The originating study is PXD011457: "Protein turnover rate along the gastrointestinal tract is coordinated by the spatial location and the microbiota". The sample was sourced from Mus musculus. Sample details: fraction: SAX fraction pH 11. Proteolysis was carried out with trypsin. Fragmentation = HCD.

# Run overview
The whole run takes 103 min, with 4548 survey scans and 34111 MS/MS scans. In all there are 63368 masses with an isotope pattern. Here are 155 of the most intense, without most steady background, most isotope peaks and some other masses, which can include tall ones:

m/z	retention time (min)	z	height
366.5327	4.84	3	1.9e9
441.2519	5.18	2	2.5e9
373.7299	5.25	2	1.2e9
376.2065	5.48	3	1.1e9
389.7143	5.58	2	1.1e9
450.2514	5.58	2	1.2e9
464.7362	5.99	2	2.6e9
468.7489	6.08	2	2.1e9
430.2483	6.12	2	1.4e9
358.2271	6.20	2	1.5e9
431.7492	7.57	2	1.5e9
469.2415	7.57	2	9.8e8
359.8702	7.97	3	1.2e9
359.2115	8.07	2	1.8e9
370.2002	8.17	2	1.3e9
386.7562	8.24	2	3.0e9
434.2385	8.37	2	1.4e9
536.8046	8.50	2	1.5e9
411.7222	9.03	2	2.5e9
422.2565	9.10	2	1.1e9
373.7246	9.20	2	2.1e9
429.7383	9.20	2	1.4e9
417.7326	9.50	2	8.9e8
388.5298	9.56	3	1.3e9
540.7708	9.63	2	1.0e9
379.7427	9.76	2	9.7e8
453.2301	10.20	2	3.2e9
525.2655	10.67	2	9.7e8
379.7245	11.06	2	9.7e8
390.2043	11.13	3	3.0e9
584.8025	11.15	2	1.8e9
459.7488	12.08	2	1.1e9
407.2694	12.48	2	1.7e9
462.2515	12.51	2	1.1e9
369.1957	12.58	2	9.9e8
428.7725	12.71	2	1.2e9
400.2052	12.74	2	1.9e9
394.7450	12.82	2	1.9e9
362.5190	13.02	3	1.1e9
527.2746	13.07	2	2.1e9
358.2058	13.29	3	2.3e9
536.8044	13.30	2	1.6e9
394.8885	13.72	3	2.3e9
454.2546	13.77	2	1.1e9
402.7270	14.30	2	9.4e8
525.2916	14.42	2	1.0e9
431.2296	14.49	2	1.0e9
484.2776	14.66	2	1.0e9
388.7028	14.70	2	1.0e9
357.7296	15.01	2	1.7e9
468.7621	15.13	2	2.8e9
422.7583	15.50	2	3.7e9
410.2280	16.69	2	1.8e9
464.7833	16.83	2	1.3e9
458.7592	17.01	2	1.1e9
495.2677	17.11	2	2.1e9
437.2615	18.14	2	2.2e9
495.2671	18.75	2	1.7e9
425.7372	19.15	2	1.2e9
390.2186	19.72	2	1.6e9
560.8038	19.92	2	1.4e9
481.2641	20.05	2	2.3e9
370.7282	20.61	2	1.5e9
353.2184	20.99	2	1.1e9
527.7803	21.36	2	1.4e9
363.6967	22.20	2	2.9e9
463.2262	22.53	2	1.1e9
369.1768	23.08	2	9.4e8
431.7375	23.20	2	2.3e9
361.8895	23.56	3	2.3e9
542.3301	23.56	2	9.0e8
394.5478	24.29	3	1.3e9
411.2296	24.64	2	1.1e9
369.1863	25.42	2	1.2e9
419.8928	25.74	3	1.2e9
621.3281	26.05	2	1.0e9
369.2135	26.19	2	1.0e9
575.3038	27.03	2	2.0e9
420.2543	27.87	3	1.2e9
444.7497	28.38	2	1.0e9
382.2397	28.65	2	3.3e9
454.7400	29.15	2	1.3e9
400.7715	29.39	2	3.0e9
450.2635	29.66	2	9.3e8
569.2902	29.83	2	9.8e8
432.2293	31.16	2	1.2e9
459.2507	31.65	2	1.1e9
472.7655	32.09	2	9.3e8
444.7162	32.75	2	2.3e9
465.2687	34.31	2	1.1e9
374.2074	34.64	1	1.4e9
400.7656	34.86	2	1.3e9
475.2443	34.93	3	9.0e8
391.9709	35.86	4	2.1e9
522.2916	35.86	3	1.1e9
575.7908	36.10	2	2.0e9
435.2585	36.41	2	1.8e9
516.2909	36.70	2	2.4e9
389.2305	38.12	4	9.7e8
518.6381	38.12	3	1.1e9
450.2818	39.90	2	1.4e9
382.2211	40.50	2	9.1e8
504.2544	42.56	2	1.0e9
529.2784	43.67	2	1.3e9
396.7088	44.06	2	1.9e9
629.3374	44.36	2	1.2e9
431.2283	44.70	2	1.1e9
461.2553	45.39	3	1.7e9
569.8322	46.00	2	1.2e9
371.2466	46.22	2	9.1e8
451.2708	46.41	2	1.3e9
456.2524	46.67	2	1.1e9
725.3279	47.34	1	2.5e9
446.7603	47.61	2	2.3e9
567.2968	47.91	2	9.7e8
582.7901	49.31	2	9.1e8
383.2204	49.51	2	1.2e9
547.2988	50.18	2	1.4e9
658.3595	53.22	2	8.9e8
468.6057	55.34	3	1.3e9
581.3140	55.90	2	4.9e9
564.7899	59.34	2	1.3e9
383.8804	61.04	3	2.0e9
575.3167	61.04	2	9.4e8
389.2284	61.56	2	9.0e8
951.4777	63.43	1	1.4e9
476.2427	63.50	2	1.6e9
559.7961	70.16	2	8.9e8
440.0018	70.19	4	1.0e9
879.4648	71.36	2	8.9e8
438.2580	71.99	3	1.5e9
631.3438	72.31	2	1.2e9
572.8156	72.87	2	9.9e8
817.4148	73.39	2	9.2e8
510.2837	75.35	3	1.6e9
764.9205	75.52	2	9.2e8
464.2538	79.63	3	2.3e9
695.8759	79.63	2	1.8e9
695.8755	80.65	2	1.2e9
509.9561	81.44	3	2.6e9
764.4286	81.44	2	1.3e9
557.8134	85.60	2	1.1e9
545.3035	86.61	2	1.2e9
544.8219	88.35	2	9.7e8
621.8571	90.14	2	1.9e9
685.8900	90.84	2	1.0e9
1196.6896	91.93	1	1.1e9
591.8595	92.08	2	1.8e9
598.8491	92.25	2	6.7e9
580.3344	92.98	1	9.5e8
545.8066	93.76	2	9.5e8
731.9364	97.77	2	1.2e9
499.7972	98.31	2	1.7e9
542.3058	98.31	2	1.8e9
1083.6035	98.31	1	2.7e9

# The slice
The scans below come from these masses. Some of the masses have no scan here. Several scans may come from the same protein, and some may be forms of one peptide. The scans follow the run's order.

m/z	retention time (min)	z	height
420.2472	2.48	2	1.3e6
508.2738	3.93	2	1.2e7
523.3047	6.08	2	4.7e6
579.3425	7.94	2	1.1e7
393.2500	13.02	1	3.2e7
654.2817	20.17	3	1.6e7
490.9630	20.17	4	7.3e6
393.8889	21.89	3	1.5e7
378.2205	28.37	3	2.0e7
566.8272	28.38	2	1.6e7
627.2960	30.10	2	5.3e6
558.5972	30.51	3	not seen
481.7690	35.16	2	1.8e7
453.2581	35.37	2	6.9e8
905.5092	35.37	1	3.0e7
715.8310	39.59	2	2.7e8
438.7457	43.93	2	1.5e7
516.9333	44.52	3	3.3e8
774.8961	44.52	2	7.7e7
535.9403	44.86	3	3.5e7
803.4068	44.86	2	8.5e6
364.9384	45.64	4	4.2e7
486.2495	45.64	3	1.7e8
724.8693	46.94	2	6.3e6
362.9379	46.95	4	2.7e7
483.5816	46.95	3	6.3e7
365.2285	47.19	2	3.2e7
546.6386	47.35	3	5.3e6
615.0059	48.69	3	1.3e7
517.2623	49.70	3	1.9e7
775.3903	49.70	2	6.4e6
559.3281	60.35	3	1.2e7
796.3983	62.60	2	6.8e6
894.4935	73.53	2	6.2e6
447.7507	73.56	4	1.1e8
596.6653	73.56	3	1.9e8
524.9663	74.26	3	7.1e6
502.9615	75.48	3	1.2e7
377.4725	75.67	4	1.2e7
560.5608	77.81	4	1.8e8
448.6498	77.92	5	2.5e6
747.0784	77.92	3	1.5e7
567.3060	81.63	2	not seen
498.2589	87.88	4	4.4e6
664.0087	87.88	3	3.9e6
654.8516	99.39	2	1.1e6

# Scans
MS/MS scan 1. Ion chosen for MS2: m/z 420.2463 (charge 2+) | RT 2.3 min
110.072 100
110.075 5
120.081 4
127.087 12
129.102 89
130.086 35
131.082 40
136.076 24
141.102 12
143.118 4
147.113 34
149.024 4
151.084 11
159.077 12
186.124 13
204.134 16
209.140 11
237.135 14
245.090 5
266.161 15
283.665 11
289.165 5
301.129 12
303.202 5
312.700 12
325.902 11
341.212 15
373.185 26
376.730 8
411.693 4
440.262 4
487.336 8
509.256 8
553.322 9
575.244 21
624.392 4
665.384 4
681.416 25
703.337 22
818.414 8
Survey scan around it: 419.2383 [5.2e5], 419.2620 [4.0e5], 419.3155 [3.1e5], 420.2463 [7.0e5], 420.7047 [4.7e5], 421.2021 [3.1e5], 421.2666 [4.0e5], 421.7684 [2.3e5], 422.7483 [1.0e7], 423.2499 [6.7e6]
Identified fragments: imm H 110.072; y1-H2O 129.102; y1-NH3 130.086; a2 131.082; y1 147.113; b2 159.077; y5^2+ 312.700; y6^2+ 341.212; y7^2+ 376.730; y4 487.336; b5 509.256; y5 624.392; y6 681.416
Putative peptide: SAGHRLAK
ID confidence: 99%
Protein: Diacylglycerol kinase alpha (Dgka, O88673)

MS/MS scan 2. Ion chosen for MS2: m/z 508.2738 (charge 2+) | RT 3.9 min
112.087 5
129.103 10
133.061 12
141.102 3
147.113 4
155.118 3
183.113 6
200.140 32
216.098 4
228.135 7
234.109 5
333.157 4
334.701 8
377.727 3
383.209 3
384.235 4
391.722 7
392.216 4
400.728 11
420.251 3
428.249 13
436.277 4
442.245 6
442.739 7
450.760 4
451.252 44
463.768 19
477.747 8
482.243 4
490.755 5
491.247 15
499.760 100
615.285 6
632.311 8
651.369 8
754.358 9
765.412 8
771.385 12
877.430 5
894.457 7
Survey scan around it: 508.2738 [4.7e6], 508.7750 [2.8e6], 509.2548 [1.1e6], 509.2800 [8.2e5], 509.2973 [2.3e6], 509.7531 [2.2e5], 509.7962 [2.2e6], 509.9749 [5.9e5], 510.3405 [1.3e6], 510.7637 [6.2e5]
Identified fragments: imm R-NH3 112.087; y1 133.061; a2 200.140; y2-H2O 216.098; b2 228.135; y2 234.109; b5^2+ 334.701; b6-NH3^2+ 383.209; b3 384.235; b6^2+ 391.722; b7^2+ 442.245; y7-NH3^2+ 442.739; y7^2+ 451.252; parent-NH3^2+ 499.760; y5-NH3 615.285; y5 632.311; b5-NH3 651.369; b6-NH3 765.412; y6-NH3 771.385
Putative peptide: NLRQRNTN
ID confidence: 99%
Protein: Neuroplastin (Nptn, P97300)

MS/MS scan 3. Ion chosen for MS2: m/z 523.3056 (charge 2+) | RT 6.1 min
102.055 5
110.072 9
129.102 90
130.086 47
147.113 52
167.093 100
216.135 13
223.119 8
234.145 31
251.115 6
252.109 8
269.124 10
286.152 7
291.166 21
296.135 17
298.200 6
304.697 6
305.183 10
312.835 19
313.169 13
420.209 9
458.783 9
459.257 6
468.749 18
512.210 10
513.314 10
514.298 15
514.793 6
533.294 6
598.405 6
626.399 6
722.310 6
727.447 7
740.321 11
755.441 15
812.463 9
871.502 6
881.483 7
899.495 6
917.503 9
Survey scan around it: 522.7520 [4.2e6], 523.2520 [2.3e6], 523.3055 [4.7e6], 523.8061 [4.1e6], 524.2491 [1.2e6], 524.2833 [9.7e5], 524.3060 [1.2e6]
Identified fragments: a1 102.055; y1-H2O 129.102; y1-NH3 130.086; y1 147.113; y2-H2O 216.135; y2 234.145; b2-NH3 269.124; b2 286.152; y3 291.166; b5-H2O^2+ 304.697; y4 420.209; y8^2+ 458.783; b4 513.314; parent-H2O^2+ 514.298; parent-NH3^2+ 514.793; y5 533.294; a5 598.405; b5 626.399; a6 727.447; b6 755.441; b7 812.463; a8 871.502; b8-H2O 881.483; b8 899.495
Putative peptide: ERVKLEGSK
ID confidence: 99%
Protein: Protein RCC2 (Rcc2, Q8BK67)

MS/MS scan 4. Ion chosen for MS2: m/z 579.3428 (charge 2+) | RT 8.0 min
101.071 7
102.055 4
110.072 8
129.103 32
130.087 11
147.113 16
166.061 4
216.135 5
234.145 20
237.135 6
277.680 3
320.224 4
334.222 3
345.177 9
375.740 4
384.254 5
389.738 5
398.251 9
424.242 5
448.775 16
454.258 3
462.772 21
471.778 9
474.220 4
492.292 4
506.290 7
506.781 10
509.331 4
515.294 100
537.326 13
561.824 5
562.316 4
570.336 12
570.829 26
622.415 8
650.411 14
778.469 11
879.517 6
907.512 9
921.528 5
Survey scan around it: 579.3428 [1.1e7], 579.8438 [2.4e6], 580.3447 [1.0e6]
Identified fragments: imm Q 101.071; imm E 102.055; y1-H2O 129.103; y1-NH3 130.087; y1 147.113; y2-H2O 216.135; y2 234.145; b4^2+ 277.680; b5^2+ 334.222; y3-H2O 345.177; b6-NH3^2+ 389.738; b6^2+ 398.251; b3-NH3 424.242; b7-NH3^2+ 454.258; b7^2+ 462.772; y4-NH3 474.220; b8^2+ 506.290; b4-NH3 537.326; parent-H2O^2+ 570.336; parent-NH3^2+ 570.829; b5-NH3 650.411; b6-NH3 778.469; b7-NH3 907.512
Putative peptide: RRQLIQESK
ID confidence: 99%
Protein: Protein Red (Ik, Q9Z1M8)

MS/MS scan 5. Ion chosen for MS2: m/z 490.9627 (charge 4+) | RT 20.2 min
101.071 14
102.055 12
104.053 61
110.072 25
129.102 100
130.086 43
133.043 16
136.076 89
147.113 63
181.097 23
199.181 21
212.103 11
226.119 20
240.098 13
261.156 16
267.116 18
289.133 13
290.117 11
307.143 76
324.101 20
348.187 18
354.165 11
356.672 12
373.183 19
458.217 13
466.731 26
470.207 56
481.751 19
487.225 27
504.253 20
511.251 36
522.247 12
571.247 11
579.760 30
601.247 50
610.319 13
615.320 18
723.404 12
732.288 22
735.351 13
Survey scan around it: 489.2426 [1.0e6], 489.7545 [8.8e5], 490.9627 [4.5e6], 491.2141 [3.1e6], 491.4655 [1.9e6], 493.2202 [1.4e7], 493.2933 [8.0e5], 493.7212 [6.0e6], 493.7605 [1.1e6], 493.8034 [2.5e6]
Identified fragments: imm Q 101.071; imm E 102.055; imm M 104.053; y1-H2O 129.102; y1-NH3 130.086; imm C(cam) 133.043; imm Y 136.076; y1 147.113; y2-H2O 289.133; y2-NH3 290.117; y2 307.143; int YC(cam) 324.101; b6-NH3^2+ 356.672; b3 373.183; b8^2+ 458.217; y3 470.207; b4 487.225; b9^2+ 522.247; b10-NH3^2+ 571.247; b10^2+ 579.760; y4 601.247; b5 615.320; y5 732.288
Putative peptide: RSENKNEGQDAMMYC(cam)K
ID confidence: 99%
Protein: Neuroplastin (Nptn, P97300)

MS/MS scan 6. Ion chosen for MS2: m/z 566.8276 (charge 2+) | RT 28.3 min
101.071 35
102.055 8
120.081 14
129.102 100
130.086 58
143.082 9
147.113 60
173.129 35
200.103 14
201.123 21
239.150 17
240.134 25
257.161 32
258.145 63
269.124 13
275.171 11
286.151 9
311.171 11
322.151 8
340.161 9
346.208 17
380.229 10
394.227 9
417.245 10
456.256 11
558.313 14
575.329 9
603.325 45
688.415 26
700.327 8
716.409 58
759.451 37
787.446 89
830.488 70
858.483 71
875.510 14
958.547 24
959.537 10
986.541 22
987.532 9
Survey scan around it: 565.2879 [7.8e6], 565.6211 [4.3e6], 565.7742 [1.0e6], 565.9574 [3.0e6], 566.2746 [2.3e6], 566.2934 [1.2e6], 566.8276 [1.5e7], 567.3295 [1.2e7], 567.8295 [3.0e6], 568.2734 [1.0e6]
Identified fragments: imm Q 101.071; a1 102.055; imm F 120.081; y1-H2O 129.102; y1-NH3 130.086; int AA 143.082; y1 147.113; int AQ 200.103; y2-H2O 257.161; y2-NH3 258.145; b2-NH3 269.124; y2 275.171; b2 286.151; b3-NH3 340.161; y3 346.208; b7^2+ 394.227; y4 417.245; b4 456.256; parent-NH3^2+ 558.313; a5 575.329; b5 603.325; a6 688.415; b6 716.409; a7 759.451; b7 787.446; a8 830.488; b8 858.483; a9 958.547; b9 986.541
Putative peptide: ERAVFLAAQK
ID confidence: 99%
Protein: Large ribosomal subunit protein uL11m (Mrpl11, Q9CQF0)

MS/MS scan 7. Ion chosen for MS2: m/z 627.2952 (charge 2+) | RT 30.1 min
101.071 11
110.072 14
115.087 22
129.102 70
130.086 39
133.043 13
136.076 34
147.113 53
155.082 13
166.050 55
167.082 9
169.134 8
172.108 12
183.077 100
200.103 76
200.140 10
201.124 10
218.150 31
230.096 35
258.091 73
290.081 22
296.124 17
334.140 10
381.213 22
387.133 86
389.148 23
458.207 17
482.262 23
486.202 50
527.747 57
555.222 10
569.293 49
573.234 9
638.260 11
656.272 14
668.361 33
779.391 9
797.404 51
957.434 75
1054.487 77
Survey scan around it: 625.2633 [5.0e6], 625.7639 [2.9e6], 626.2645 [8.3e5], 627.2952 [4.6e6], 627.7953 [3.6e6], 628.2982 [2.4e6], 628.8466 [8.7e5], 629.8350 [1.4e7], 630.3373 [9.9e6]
Identified fragments: imm Q 101.071; y1-H2O 129.102; y1-NH3 130.086; imm C(cam) 133.043; imm Y 136.076; y1 147.113; a2 172.108; b2-NH3 183.077; b2 200.103; y2-H2O 200.140; y2-NH3 201.124; y2 218.150; int PC(cam)-CO 230.096; int PC(cam) 258.091; int C(cam)E 290.081; y3 381.213; int PC(cam)E 387.133; int C(cam)EV 389.148; y4 482.262; int PC(cam)EV 486.202; y9^2+ 527.747; y5 569.293; int PC(cam)EVS 573.234; y6 668.361; y7-H2O 779.391; y7 797.404; y8 957.434; y9 1054.487
Putative peptide: AQPC(cam)EVSTYAK
ID confidence: 99%
Protein: Diacylglycerol kinase alpha (Dgka, O88673)

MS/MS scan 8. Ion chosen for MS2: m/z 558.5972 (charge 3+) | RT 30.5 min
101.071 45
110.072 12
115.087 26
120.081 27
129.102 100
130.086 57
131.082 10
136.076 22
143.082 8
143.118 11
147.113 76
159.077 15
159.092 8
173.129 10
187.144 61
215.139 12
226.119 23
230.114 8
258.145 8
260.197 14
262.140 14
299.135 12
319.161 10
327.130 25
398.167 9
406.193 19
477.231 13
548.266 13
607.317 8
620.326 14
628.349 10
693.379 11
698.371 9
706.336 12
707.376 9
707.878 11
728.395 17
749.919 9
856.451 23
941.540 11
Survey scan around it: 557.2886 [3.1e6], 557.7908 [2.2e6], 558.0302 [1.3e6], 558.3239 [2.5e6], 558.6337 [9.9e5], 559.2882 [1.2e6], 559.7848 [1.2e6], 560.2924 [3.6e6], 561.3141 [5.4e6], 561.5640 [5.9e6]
Identified fragments: -
Putative peptide: no confident match

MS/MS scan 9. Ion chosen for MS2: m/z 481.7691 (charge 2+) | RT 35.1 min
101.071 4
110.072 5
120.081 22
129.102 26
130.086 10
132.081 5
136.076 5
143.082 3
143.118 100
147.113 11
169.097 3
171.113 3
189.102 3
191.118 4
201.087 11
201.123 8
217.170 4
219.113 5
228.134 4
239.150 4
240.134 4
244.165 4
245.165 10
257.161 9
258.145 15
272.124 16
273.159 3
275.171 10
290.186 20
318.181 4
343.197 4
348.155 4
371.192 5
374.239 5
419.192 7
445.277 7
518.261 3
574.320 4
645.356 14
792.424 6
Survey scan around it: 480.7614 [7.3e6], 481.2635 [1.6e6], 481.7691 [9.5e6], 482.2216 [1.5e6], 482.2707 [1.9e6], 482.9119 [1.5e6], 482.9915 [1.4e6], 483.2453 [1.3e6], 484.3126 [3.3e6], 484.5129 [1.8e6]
Identified fragments: imm Q 101.071; imm F 120.081; y1-H2O 129.102; y1-NH3 130.086; a1 143.118; y1 147.113; b1 171.113; int FA-CO 191.118; int AE 201.087; int FA 219.113; int VQ 228.134; y2-H2O 257.161; y2-NH3 258.145; int AEA 272.124; y2 275.171; a2 290.186; b2 318.181; int FAE 348.155; int AEAV 371.192; y3 374.239; int FAEA 419.192; y4 445.277; b4 518.261; y5 574.320; y6 645.356; y7 792.424
Putative peptide: (cam)-LFAEAVQK
ID confidence: 85%
Other possibilities: another sequence or form - 15%
Protein: Carbamoyl-phosphate synthase [ammonia], mitochondrial (Cps1, Q8C196)

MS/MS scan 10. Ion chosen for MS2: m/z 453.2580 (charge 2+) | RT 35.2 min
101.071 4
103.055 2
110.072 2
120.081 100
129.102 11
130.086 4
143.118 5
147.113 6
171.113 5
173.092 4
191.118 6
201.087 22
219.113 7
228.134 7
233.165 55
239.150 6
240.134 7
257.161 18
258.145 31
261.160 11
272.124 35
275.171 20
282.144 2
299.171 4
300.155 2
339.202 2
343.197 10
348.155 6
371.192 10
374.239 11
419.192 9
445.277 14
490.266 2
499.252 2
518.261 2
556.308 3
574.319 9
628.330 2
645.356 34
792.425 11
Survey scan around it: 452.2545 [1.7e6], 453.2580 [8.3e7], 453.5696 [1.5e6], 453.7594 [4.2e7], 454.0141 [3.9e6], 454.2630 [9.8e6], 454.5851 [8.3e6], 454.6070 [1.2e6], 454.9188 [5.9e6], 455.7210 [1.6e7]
Compared with scan 9, this peptide measures about 57.02 Da lighter. Recurring here: that scan's y1, y2, y3, y4, y5, y6 and y7. Moved by the same mass: scan 9's b2 to 261.160.
Identified fragments: imm Q 101.071; imm F 120.081; y1-H2O 129.102; y1-NH3 130.086; int AV-CO 143.118; y1 147.113; int AV 171.113; int AE-CO 173.092; int FA-CO 191.118; int AE 201.087; int FA 219.113; int VQ 228.134; a2 233.165; y2-H2O 257.161; y2-NH3 258.145; b2 261.160; int AEA 272.124; y2 275.171; int EAV-H2O 282.144; int AVQ 299.171; int EAV 300.155; int FAE 348.155; int AEAV 371.192; y3 374.239; int FAEA 419.192; y4 445.277; y5-H2O 556.308; y5 574.319; y6-NH3 628.330; y6 645.356; y7 792.425
Putative peptide: LFAEAVQK
ID confidence: 99%
Protein: Carbamoyl-phosphate synthase [ammonia], mitochondrial (Cps1, Q8C196)

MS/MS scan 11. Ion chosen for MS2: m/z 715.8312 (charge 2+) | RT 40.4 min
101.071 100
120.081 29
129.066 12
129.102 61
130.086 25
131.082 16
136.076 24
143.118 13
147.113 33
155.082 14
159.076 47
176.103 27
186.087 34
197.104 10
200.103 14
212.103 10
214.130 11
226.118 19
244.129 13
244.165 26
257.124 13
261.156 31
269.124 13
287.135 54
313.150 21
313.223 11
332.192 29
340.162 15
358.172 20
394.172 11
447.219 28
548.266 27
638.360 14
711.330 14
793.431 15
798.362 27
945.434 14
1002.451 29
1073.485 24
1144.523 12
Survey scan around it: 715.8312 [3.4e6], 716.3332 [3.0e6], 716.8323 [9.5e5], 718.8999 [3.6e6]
Identified fragments: imm Q 101.071; imm F 120.081; int AG 129.066; y1-H2O 129.102; y1-NH3 130.086; a2 131.082; imm Y 136.076; y1 147.113; b2 159.076; int GQ 186.087; int QA 200.103; y2-NH3 244.129; int GQA 257.124; y2 261.156; b3-H2O 269.124; b3 287.135; y3 332.192; b4-H2O 340.162; b4 358.172; y4 447.219; y5 548.266; y6 711.330; y7 798.362; y8 945.434; y9 1002.451; y10 1073.485; y11 1144.523
Putative peptide: TGQAAGFSYTDANK
ID confidence: 99%
Protein: Cytochrome c, somatic (Cycs, P62897)

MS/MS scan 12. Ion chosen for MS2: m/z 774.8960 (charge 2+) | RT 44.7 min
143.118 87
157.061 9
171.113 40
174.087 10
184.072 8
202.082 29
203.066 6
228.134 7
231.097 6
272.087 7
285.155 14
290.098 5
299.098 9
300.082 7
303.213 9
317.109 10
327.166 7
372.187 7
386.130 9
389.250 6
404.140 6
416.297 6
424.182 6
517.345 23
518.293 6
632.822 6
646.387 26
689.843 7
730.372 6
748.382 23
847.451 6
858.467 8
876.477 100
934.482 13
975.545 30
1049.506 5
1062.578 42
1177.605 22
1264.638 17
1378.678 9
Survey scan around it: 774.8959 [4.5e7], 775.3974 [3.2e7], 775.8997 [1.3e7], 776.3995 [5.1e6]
Identified fragments: a2 143.118; b2 171.113; int NS-CO 174.087; int NS-H2O 184.072; int NS 202.082; int SD 203.066; int LN 228.134; int TE 231.097; int SDS-H2O 272.087; b3 285.155; int SDS 290.098; int NSD-H2O 299.098; y2 303.213; int NSD 317.109; b4 372.187; int NSDS 404.140; y3 416.297; y4 517.345; y11^2+ 632.822; y5 646.387; y12^2+ 689.843; y7-H2O 858.467; y7 876.477; y8 975.545; y9 1062.578; y10 1177.605; y11 1264.638; y12 1378.678
Putative peptide: GLNSDSVTEETLRK
ID confidence: 99%
Protein: Carbamoyl-phosphate synthase [ammonia], mitochondrial (Cps1, Q8C196)

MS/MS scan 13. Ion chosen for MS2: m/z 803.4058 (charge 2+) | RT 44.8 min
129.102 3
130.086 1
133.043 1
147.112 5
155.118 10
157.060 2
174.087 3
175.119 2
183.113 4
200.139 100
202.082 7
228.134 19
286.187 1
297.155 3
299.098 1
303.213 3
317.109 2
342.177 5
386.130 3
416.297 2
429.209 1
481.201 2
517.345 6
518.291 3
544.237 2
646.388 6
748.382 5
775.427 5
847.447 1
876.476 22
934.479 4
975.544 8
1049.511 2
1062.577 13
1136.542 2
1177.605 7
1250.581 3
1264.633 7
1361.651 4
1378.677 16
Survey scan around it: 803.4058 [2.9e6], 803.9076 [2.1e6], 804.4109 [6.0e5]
Against scan 12, the neutral mass is about 57.02 Da heavier. Shared peaks include that scan's y4, y5, y7, y8, y9, y10, y11 and y12. Moved by the same mass: that scan's b2 to 228.134, b3 to 342.177, b4 to 429.209.
Identified fragments: y1-H2O 129.102; y1-NH3 130.086; y1 147.112; int NS-CO 174.087; a2 200.139; int NS 202.082; b2 228.134; y2-NH3 286.187; int NSD-H2O 299.098; y2 303.213; int NSD 317.109; b3 342.177; y3 416.297; b4 429.209; y4 517.345; b5 544.237; y5 646.388; y6 775.427; y7 876.476; y8 975.544; y9 1062.577; y10 1177.605; y11 1264.633; y12-NH3 1361.651; y12 1378.677
Putative peptide: (cam)-GLNSDSVTEETLRK
ID confidence: 65%
Other possibilities: another sequence or form - 35%
Protein: Carbamoyl-phosphate synthase [ammonia], mitochondrial (Cps1, Q8C196), if the peptide is right

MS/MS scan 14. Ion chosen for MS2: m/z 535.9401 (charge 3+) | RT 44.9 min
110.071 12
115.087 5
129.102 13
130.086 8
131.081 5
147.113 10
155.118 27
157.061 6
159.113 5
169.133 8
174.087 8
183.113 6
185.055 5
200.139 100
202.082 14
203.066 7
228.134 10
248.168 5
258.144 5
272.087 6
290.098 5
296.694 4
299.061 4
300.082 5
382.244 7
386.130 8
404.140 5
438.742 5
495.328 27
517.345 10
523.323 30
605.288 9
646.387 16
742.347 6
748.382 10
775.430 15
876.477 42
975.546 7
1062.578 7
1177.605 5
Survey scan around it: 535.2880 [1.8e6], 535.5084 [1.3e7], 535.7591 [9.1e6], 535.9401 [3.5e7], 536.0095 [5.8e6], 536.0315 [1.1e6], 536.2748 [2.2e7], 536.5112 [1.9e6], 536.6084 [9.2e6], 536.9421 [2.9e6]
Relative to scan 12, the neutral mass is about 57.02 Da heavier. Shared peaks include scan 12's y4, y5, y7, y8, y9 and y10. Shifted by that mass: scan 12's b2 to 228.134.
Identified fragments: y1-H2O 129.102; y1-NH3 130.086; y1 147.113; int NS-CO 174.087; int SD-H2O 185.055; a2 200.139; int NS 202.082; int SD 203.066; b2 228.134; int SDS-H2O 272.087; int SDS 290.098; int NSDS 404.140; y7^2+ 438.742; y4 517.345; y5 646.387; y6 775.430; y7 876.477; y8 975.546; y9 1062.578; y10 1177.605
Putative peptide: (cam)-GLNSDSVTEETLRK
ID confidence: 70%
Other possibilities: another sequence or form - 30%
Protein: Carbamoyl-phosphate synthase [ammonia], mitochondrial (Cps1, Q8C196), if the peptide is right

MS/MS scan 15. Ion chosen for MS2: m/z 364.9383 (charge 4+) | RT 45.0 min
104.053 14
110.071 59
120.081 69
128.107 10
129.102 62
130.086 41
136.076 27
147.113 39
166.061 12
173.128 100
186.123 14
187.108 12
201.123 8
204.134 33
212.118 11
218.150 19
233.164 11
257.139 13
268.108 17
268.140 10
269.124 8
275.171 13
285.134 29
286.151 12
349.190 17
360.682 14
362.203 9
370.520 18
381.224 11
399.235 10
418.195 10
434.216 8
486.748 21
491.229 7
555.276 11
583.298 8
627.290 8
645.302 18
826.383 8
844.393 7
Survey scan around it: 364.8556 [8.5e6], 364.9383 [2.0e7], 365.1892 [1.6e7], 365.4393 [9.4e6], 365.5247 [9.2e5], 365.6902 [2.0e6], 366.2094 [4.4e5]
Identified fragments: imm H 110.071; imm F 120.081; y1-H2O 129.102; y1-NH3 130.086; imm Y 136.076; y1 147.113; a2 173.128; y2-H2O 186.123; y2-NH3 187.108; b2 201.123; y2 204.134; int FH-CO 257.139; y3 275.171; int FH 285.134; parent-NH3^4+ 360.682; y4 362.203; y9^3+ 370.520; y8^2+ 486.748; y9^2+ 555.276
Putative peptide: SLFHYRQYSAGK
ID confidence: 99%
Protein: Carbamoyl-phosphate synthase [ammonia], mitochondrial (Cps1, Q8C196)

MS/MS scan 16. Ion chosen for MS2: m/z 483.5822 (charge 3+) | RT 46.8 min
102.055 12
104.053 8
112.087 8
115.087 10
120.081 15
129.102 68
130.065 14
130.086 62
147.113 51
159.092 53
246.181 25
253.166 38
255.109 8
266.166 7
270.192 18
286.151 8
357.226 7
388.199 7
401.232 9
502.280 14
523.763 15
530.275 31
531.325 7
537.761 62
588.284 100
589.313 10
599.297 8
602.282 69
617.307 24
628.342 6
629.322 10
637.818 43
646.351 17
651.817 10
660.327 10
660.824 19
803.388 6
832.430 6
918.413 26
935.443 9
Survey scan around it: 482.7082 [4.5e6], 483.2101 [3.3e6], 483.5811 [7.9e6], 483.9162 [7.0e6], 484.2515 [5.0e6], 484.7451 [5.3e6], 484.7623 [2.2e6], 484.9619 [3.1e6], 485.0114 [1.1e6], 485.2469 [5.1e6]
Identified fragments: imm E 102.055; imm M 104.053; imm R-NH3 112.087; y1-H2O 129.102; y1-NH3 130.086; y1 147.113; imm W 159.092; y2 246.181; b2-NH3 253.166; y4^2+ 266.166; b2 270.192; int RE 286.151; b3 401.232; a4 502.280; b4 530.275; y4 531.325; b8^2+ 537.761; a5 589.313; b5-H2O 599.297; b9^2+ 602.282; b5 617.307; y5-H2O 628.342; y5-NH3 629.322; y5 646.351; b10^2+ 651.817; b6 803.388; y6 832.430; b7 918.413
Putative peptide: LRMESWDREVK
ID confidence: 99%
Protein: NADH dehydrogenase [ubiquinone] 1 beta subcomplex subunit 9 (Ndufb9, Q9CQJ8)

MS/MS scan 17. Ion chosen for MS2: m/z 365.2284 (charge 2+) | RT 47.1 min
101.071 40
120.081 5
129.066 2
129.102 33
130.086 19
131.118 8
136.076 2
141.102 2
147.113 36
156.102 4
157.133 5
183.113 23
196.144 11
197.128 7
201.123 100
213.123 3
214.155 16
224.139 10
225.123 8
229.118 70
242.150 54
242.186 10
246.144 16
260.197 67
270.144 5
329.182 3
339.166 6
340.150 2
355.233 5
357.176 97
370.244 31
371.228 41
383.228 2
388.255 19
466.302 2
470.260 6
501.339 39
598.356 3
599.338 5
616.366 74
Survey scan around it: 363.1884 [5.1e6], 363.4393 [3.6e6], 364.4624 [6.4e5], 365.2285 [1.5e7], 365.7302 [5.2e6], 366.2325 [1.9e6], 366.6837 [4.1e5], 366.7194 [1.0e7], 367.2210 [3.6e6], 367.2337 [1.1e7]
Identified fragments: int GA-CO 101.071; int GA 129.066; y1-H2O 129.102; y1-NH3 130.086; y1 147.113; a2 201.123; b2 229.118; int LGA 242.150; y2-H2O 242.186; y2 260.197; int LLGA 355.233; y4-H2O 370.244; y4-NH3 371.228; y4 388.255; b5 470.260; y5 501.339
Putative peptide: DLLGALK
ID confidence: 30%
Other possibilities: IDVAAIK - 15%; LLDGALK - 10%; LDLGALK - 10%; another sequence or form - 35%
Protein: Protein fem-1 homolog C (Fem1c, Q8CEF1) (or a close relative), if the peptide is right

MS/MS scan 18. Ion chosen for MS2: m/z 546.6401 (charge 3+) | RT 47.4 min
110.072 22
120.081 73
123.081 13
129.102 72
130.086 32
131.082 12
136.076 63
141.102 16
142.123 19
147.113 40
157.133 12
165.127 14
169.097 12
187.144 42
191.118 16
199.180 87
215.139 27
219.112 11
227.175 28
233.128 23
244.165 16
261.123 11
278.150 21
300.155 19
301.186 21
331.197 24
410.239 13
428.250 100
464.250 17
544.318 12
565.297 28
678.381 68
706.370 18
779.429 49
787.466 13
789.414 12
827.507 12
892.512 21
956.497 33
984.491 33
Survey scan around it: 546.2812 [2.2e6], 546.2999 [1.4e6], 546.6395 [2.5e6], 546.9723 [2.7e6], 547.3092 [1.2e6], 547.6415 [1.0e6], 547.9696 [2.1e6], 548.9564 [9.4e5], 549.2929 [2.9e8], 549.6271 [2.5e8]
Identified fragments: y1-H2O 129.102; y1-NH3 130.086; y1 147.113; a2 199.180; b2 227.175; y3 331.197; y4-H2O 410.239; y4 428.250; y14^2+ 706.370
Putative peptide: LLMTPRAAPTSAPPSK
ID confidence: 90%
Protein: Protein Red (Ik, Q9Z1M8)

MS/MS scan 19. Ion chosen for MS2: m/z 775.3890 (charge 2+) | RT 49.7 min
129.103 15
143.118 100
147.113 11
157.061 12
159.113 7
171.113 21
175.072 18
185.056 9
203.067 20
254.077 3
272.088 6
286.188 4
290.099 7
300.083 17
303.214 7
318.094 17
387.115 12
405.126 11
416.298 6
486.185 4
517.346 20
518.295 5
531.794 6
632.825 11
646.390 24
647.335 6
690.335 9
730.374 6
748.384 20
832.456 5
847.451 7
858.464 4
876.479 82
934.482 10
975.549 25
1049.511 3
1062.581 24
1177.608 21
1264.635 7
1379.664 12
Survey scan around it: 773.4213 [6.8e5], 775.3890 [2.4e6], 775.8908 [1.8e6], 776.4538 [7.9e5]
Against scan 12, the neutral mass is about 0.99 Da heavier. The peaks in common include that scan's y4, y5, y7, y8, y9, y10, y11 and y11^2+. Moved by the same mass, divided by the ion's charge: scan 12's y12 to 1379.664, y12^2+ to 690.335.
Identified fragments: y1-H2O 129.103; a2 143.118; y1 147.113; b2 171.113; int N(deam)S-CO 175.072; int N(deam)S-H2O 185.056; int N(deam)S 203.067; int SDS-H2O 272.088; y2-NH3 286.188; int SDS 290.099; int N(deam)SD-H2O 300.083; y2 303.214; int N(deam)SD 318.094; int N(deam)SDS 405.126; y3 416.298; y4 517.346; y9^2+ 531.794; y11^2+ 632.825; y5 646.390; y12^2+ 690.335; y7-H2O 858.464; y7 876.479; y8 975.549; y9 1062.581; y10 1177.608; y11 1264.635; y12 1379.664
Putative peptide: GLN(deam)SDSVTEETLRK
ID confidence: 99%
Protein: Carbamoyl-phosphate synthase [ammonia], mitochondrial (Cps1, Q8C196)

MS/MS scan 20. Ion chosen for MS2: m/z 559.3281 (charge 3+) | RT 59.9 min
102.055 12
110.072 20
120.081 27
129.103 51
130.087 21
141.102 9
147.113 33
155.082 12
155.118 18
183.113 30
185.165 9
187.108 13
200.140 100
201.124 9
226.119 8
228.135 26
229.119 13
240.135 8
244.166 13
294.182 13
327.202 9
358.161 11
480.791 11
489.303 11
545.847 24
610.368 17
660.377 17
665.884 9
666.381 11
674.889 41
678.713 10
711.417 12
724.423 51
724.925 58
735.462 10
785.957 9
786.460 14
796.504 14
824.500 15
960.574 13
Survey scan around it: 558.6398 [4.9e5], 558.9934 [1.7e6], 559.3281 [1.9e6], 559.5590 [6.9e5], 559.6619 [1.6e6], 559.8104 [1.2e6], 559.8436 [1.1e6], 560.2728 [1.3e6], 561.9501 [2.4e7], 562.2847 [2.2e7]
Identified fragments: imm E 102.055; y1-H2O 129.103; y1-NH3 130.087; y1 147.113; a2 200.140; int VE-CO 201.124; int PQ 226.119; b2 228.135; int VE 229.119; y2 244.166; b3 327.202; int VEE 358.161; y8-NH3^2+ 480.791; y8^2+ 489.303; y9^2+ 545.847; y10^2+ 610.368; y11-H2O^2+ 665.884; y11-NH3^2+ 666.381; y11^2+ 674.889; y12^2+ 724.423; y12^2+ isotope 724.925; y6-NH3 735.462; y8-NH3 960.574
Putative peptide: NLVEELPQPRRVPK with an M+1 precursor
ID confidence: 99%
Protein: Large ribosomal subunit protein uL13m (Mrpl13, Q9D1P0)

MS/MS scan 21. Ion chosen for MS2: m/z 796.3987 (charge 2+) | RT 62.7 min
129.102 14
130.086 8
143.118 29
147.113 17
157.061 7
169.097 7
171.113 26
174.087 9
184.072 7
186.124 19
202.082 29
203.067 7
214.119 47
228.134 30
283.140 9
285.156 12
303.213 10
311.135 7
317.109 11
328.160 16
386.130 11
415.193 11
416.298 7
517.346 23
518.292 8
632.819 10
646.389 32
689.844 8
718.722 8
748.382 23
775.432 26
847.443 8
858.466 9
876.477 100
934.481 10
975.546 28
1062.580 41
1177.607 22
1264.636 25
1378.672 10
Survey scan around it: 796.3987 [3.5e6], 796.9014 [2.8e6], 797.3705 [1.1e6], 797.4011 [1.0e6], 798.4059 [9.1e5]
Compared with scan 12, this peptide measures about 43.01 Da heavier. The peaks in common include that scan's y7, y8, y9, y10, y11, y11^2+, y12 and y12^2+. Shifted by that mass: that scan's b2 to 214.119, b3 to 328.160, b4 to 415.193.
Identified fragments: y1-H2O 129.102; y1-NH3 130.086; y1 147.113; int NS-CO 174.087; int NS-H2O 184.072; a2 186.124; int NS 202.082; int SD 203.067; b2 214.119; int LN 228.134; y2 303.213; b3-NH3 311.135; int NSD 317.109; b3 328.160; b4 415.193; y3 416.298; y4 517.346; y11^2+ 632.819; y5 646.389; y12^2+ 689.844; y6 775.432; y7-H2O 858.466; y7 876.477; y8 975.546; y9 1062.580; y10 1177.607; y11 1264.636; y12 1378.672
Putative peptide: (carb)-GLNSDSVTEETLRK
ID confidence: 80%
Other possibilities: another sequence or form - 20%
Protein: Carbamoyl-phosphate synthase [ammonia], mitochondrial (Cps1, Q8C196), if the peptide is right

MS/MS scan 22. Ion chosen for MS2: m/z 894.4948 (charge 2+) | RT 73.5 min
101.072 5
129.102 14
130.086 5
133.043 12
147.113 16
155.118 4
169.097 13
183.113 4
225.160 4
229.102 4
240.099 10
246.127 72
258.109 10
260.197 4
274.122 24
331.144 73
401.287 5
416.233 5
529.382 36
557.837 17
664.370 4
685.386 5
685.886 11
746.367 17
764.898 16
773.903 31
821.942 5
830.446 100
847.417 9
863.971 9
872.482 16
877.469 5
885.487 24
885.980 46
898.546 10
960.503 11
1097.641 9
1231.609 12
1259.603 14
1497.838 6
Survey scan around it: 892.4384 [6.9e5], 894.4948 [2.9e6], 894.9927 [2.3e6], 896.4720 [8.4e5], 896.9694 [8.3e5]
Identified fragments: imm Q 101.072; y1-H2O 129.102; y1-NH3 130.086; a1 133.043; y1 147.113; a2 246.127; y2 260.197; b2 274.122; b3 331.144; y4 529.382; y9^2+ 557.837; y11-NH3^2+ 664.370; b13^2+ 764.898; parent-H2O^2+ 885.487; parent-NH3^2+ 885.980; y7-NH3 898.546; y9-NH3 1097.641; a11 1231.609; b11 1259.603; y13-NH3 1497.838
Putative peptide: C(cam)LGLTEAQTRELRLK
ID confidence: 90%
Protein: Carbamoyl-phosphate synthase [ammonia], mitochondrial (Cps1, Q8C196)

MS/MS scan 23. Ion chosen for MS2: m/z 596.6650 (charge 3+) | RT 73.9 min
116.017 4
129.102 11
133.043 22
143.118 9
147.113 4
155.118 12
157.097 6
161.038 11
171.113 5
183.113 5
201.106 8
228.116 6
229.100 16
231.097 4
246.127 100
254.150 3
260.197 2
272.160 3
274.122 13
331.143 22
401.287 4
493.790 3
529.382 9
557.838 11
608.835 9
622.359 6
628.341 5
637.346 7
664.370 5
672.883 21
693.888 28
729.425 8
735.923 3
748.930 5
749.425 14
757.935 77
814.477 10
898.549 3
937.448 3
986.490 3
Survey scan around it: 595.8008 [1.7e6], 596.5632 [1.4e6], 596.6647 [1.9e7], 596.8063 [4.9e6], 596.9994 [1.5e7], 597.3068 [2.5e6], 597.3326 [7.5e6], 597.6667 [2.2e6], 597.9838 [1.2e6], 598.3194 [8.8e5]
Same neutral mass as scan 22, at another charge and at about the same time. Shared peaks include that scan's b2, b3, y1, y2, y4 and y9^2+.
Identified fragments: y1-H2O 129.102; a1 133.043; int LG-CO 143.118; y1 147.113; int LG 171.113; int TE 231.097; a2 246.127; int GLT-H2O 254.150; y2 260.197; int GLT 272.160; b2 274.122; b3 331.143; y4 529.382; y9^2+ 557.838; y10^2+ 622.359; y11-NH3^2+ 664.370; y11^2+ 672.883; y12^2+ 729.425; y13-H2O^2+ 748.930; y13-NH3^2+ 749.425; y13^2+ 757.935; y14^2+ 814.477; y7-NH3 898.549
Putative peptide: C(cam)LGLTEAQTRELRLK
ID confidence: 99%
Protein: Carbamoyl-phosphate synthase [ammonia], mitochondrial (Cps1, Q8C196)

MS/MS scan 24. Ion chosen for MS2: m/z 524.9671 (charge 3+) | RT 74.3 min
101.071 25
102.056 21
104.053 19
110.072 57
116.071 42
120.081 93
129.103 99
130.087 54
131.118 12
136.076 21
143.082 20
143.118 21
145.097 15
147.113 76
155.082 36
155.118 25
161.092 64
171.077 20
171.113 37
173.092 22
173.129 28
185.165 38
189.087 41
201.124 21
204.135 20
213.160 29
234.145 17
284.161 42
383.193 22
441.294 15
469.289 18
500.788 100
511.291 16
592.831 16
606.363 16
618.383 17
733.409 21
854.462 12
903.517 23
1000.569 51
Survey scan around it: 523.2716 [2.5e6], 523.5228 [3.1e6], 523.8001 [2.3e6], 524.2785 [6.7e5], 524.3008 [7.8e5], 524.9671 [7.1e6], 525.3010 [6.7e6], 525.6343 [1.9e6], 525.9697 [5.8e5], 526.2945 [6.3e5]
Identified fragments: imm E 102.056; y1-H2O 129.103; y1-NH3 130.087; y1 147.113; a2 161.092; b2-H2O 171.077; b2 189.087; b3-H2O 284.161; int PGID 383.193; y9^2+ 500.788; int PGIDK 511.291; y5 618.383; y6 733.409; y8 903.517; y9 1000.569
Putative peptide: TSLVATPGIDKLTEK
ID confidence: 90%
Protein: Protein HID1 (Hid1, Q8R1F6)

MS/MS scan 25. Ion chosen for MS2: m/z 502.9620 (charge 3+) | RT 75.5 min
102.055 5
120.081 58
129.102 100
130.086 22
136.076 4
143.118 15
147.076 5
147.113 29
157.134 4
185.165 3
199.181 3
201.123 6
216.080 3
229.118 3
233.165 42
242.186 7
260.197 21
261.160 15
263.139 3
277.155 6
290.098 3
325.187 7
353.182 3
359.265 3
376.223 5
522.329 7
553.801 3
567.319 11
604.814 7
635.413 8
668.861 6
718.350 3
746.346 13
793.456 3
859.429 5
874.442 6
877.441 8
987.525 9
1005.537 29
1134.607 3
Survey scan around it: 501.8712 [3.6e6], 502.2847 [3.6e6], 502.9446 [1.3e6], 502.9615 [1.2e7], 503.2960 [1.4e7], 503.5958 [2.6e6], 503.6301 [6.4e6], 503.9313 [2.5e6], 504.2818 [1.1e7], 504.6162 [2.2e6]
Identified fragments: imm E 102.055; imm F 120.081; y1-H2O 129.102; y1-NH3 130.086; y1 147.113; a2 233.165; y2-H2O 242.186; y2 260.197; b2 261.160; y9^2+ 567.319; int PDRTFE 746.346; y6 793.456; y8-H2O 987.525; y8 1005.537
Putative peptide: IFIKPDRTFELK
ID confidence: 99%
Protein: Large ribosomal subunit protein uL11m (Mrpl11, Q9CQF0)

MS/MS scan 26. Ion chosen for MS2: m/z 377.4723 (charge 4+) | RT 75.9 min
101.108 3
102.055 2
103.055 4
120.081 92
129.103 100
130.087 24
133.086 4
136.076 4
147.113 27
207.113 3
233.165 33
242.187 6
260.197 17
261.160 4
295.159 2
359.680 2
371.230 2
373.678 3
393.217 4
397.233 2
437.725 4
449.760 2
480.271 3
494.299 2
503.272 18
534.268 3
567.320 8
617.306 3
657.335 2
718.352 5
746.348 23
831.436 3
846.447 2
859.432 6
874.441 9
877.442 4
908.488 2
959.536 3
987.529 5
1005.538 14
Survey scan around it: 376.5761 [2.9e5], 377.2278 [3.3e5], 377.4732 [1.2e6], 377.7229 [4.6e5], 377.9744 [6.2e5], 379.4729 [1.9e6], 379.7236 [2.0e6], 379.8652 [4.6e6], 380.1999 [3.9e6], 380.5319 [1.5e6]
The same neutral mass as scan 25, in a different charge state and at about the same time. Shared peaks include scan 25's b2, y1, y2, y8 and y9^2+.
Identified fragments: imm K 101.108; imm E 102.055; imm F 120.081; y1-H2O 129.103; y1-NH3 130.087; y1 147.113; a2 233.165; y2-H2O 242.187; y2 260.197; b2 261.160; y3-H2O 371.230; y6^2+ 397.233; y8^2+ 503.272; int RTFE 534.268; y9^2+ 567.320; int PDRTF 617.306; int PDRTFE 746.348; y7 908.488; y8-H2O 987.529; y8 1005.538
Putative peptide: IFIKPDRTFELK
ID confidence: 99%
Protein: Large ribosomal subunit protein uL11m (Mrpl11, Q9CQF0)

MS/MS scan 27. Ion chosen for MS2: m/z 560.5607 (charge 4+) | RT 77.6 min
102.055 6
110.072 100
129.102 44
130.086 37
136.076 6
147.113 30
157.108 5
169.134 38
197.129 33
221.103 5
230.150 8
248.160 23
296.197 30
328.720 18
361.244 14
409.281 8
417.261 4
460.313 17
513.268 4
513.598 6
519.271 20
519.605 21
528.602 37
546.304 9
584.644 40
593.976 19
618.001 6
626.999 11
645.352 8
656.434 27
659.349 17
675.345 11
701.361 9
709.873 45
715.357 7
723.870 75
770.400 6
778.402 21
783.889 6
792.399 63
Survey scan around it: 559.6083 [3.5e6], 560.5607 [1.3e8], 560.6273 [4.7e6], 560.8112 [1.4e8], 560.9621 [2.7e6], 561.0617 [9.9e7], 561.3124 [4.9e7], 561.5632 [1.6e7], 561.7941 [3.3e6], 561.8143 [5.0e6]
Identified fragments: imm E 102.055; imm H 110.072; y1-H2O 129.102; y1-NH3 130.086; y1 147.113; int PV-CO 169.134; int PV 197.129; y2-H2O 230.150; y2 248.160; int PVV 296.197; y6^2+ 328.720; y3 361.244; int PVVL 409.281; b3 417.261; y4 460.313; b13^3+ 528.602; b4 546.304; b15^3+ 593.976; b16^3+ 626.999; y6 656.434; b11^2+ 659.349; b5 675.345; b12-NH3^2+ 715.357; b12^2+ 723.870; b13-NH3^2+ 783.889; b13^2+ 792.399
Putative peptide: RFLEEATRVSQEHPVVLTK
ID confidence: 99%
Protein: Carbamoyl-phosphate synthase [ammonia], mitochondrial (Cps1, Q8C196)

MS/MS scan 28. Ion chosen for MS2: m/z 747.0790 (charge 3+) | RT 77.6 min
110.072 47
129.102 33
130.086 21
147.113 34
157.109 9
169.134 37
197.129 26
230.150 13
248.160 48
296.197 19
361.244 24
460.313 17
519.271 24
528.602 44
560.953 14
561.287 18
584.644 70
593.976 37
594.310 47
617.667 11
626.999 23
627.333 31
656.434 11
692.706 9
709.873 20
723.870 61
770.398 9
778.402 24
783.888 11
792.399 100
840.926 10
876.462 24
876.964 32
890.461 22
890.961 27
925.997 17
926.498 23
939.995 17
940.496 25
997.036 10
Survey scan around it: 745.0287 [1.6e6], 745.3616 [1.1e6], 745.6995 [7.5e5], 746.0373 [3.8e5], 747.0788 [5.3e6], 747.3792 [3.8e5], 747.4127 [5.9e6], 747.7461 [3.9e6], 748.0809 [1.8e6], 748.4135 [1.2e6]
The same neutral mass as scan 27, at another charge and at about the same time. The peaks in common include that scan's b12^2+, b13^2+, y1, y2, y3, y4 and y6.
Identified fragments: imm H 110.072; y1-H2O 129.102; y1-NH3 130.086; y1 147.113; y2-H2O 230.150; y2 248.160; int PVV 296.197; y3 361.244; y4 460.313; y6 656.434; b12^2+ 723.870; b13-NH3^2+ 783.888; b13^2+ 792.399; b14^2+ 840.926; b15^2+ 890.461; b15^2+ isotope 890.961; b16^2+ 939.995; b16^2+ isotope 940.496
Putative peptide: RFLEEATRVSQEHPVVLTK
ID confidence: 90%
Protein: Carbamoyl-phosphate synthase [ammonia], mitochondrial (Cps1, Q8C196)

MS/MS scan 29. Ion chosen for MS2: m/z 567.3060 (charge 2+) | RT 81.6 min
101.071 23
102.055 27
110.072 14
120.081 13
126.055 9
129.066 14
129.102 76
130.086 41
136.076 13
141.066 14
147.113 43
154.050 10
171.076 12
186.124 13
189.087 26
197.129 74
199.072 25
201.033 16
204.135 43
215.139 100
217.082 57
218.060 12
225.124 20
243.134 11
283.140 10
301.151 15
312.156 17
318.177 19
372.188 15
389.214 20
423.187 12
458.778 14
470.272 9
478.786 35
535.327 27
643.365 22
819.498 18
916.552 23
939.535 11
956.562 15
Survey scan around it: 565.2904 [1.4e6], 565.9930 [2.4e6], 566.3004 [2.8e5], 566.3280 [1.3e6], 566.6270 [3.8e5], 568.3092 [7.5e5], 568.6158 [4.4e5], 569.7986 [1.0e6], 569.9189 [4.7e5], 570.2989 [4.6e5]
Identified fragments: imm F 120.081; y1-H2O 129.102; y1-NH3 130.086; y1 147.113; b2 218.060; y8^2+ 458.778; y7 819.498; y8 916.552
Putative peptide: GC(cam)PPLFTTLK
ID confidence: 90%
Protein: N-alpha-acetyltransferase 16, NatA auxiliary subunit (Naa16, Q9DBB4)

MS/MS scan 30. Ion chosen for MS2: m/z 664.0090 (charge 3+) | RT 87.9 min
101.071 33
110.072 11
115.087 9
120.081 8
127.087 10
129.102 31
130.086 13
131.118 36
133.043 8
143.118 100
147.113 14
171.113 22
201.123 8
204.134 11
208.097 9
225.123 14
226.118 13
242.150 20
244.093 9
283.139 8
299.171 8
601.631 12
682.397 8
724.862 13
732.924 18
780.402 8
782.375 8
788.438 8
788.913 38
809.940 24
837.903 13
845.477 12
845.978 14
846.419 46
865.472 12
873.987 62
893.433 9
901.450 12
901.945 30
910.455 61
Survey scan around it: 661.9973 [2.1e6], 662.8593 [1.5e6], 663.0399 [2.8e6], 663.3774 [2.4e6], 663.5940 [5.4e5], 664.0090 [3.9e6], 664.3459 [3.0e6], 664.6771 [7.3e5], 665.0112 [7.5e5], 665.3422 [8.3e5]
Identified fragments: imm Q 101.071; y1-H2O 129.102; y1-NH3 130.086; imm C(cam) 133.043; a2 143.118; y1 147.113; b2 171.113; int SL 201.123; y2 204.134; int QD 244.093; b3 299.171; y13-NH3^2+ 780.402; y13^2+ 788.913; y14^2+ 846.419; y15-H2O^2+ 901.450; y15-NH3^2+ 901.945; y15^2+ 910.455
Putative peptide: AVQDLC(cam)GWRIRSLAC(cam)GK
ID confidence: 90%
Protein: Protein RCC2 (Rcc2, Q8BK67)

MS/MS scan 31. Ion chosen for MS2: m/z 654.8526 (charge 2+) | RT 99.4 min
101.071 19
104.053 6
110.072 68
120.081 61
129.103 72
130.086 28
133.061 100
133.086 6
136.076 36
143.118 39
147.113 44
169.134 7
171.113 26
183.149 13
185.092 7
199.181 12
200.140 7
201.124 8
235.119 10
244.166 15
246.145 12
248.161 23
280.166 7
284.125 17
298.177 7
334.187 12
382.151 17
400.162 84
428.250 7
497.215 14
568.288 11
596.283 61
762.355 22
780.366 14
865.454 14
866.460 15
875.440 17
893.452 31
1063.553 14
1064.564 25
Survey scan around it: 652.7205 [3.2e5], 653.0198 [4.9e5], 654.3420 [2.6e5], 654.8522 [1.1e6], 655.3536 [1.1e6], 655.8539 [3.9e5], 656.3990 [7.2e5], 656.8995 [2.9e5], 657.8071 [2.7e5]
Identified fragments: -
Putative peptide: unknown

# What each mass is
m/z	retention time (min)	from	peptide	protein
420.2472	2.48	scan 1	SAGHRLAK	Dgka
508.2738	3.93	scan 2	NLRQRNTN	Nptn
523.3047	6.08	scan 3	ERVKLEGSK	Rcc2
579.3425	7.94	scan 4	RRQLIQESK	Ik
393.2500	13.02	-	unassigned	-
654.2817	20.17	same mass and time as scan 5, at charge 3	RSENKNEGQDAMMYC(cam)K	Nptn
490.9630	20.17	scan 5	RSENKNEGQDAMMYC(cam)K	Nptn
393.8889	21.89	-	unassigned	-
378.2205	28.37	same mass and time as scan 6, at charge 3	ERAVFLAAQK	Mrpl11
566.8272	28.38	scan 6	ERAVFLAAQK	Mrpl11
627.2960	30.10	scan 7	AQPC(cam)EVSTYAK	Dgka
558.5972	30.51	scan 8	unassigned	-
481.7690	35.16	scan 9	(cam)-LFAEAVQK	Cps1
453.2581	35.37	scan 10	LFAEAVQK	Cps1
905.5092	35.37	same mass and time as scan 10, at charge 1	LFAEAVQK	Cps1
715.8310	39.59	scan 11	TGQAAGFSYTDANK	Cycs
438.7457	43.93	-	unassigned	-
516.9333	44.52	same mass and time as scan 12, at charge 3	GLNSDSVTEETLRK	Cps1
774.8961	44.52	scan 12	GLNSDSVTEETLRK	Cps1
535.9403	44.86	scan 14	(cam)-GLNSDSVTEETLRK (uncertain)	Cps1, if the peptide is right
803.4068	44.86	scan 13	(cam)-GLNSDSVTEETLRK (uncertain)	Cps1, if the peptide is right
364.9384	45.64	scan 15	SLFHYRQYSAGK	Cps1
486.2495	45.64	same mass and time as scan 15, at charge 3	SLFHYRQYSAGK	Cps1
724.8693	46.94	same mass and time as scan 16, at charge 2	LRMESWDREVK	Ndufb9
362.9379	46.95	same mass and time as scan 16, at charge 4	LRMESWDREVK	Ndufb9
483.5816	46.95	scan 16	LRMESWDREVK	Ndufb9
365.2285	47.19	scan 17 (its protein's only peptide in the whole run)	DLLGALK (only a guess)	Fem1c (or a close relative), if the peptide is right (rests on one peptide)
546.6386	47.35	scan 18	LLMTPRAAPTSAPPSK	Ik
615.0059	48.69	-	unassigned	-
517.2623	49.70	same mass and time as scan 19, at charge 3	GLN(deam)SDSVTEETLRK	Cps1
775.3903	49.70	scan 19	GLN(deam)SDSVTEETLRK	Cps1
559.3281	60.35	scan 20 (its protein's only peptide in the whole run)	NLVEELPQPRRVPK with an M+1 precursor	Mrpl13 (rests on one peptide)
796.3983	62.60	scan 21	(carb)-GLNSDSVTEETLRK (uncertain)	Cps1, if the peptide is right
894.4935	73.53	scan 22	C(cam)LGLTEAQTRELRLK	Cps1
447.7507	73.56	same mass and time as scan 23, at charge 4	C(cam)LGLTEAQTRELRLK	Cps1
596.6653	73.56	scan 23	C(cam)LGLTEAQTRELRLK	Cps1
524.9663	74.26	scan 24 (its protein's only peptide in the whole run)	TSLVATPGIDKLTEK	Hid1 (rests on one peptide)
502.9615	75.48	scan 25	IFIKPDRTFELK	Mrpl11
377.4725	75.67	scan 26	IFIKPDRTFELK	Mrpl11
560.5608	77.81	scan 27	RFLEEATRVSQEHPVVLTK	Cps1
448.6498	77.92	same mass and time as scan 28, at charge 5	RFLEEATRVSQEHPVVLTK	Cps1
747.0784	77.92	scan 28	RFLEEATRVSQEHPVVLTK	Cps1
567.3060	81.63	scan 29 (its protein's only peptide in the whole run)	GC(cam)PPLFTTLK	Naa16 (rests on one peptide)
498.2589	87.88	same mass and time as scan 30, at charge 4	AVQDLC(cam)GWRIRSLAC(cam)GK	Rcc2
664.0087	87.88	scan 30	AVQDLC(cam)GWRIRSLAC(cam)GK	Rcc2
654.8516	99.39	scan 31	unassigned	-

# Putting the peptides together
- Scans 1 and 7: 2 peptides of Diacylglycerol kinase alpha (Dgka, O88673). These scans cover residues 251-261 and 669-676 of its 730 residues.
- Scans 2 and 5: 2 peptides of Neuroplastin (Nptn, P97300). These scans cover residues 244-259 and 390-397 of its 397 residues.
- Scans 3 and 30: 2 peptides of Protein RCC2 (Rcc2, Q8BK67). These scans cover residues 91-99 and 421-437 of its 520 residues.
- Scans 4 and 18: 2 peptides of Protein Red (Ik, Q9Z1M8). These scans cover residues 39-54 and 143-151 of its 557 residues.
- Scans 6, 25 and 26: 2 peptides of Large ribosomal subunit protein uL11m (Mrpl11, Q9CQF0). These scans cover residues 70-81 and 170-179 of its 192 residues.
- Scans 9, 10, 12, 15, 19, 22, 23, 27 and 28: 5 peptides of Carbamoyl-phosphate synthase [ammonia], mitochondrial (Cps1, Q8C196). These scans cover residues 893-906, 920-934, 1150-1168, 1472-1479 and 1487-1498 of its 1500 residues. Scans 13, 14 and 21 may belong here too.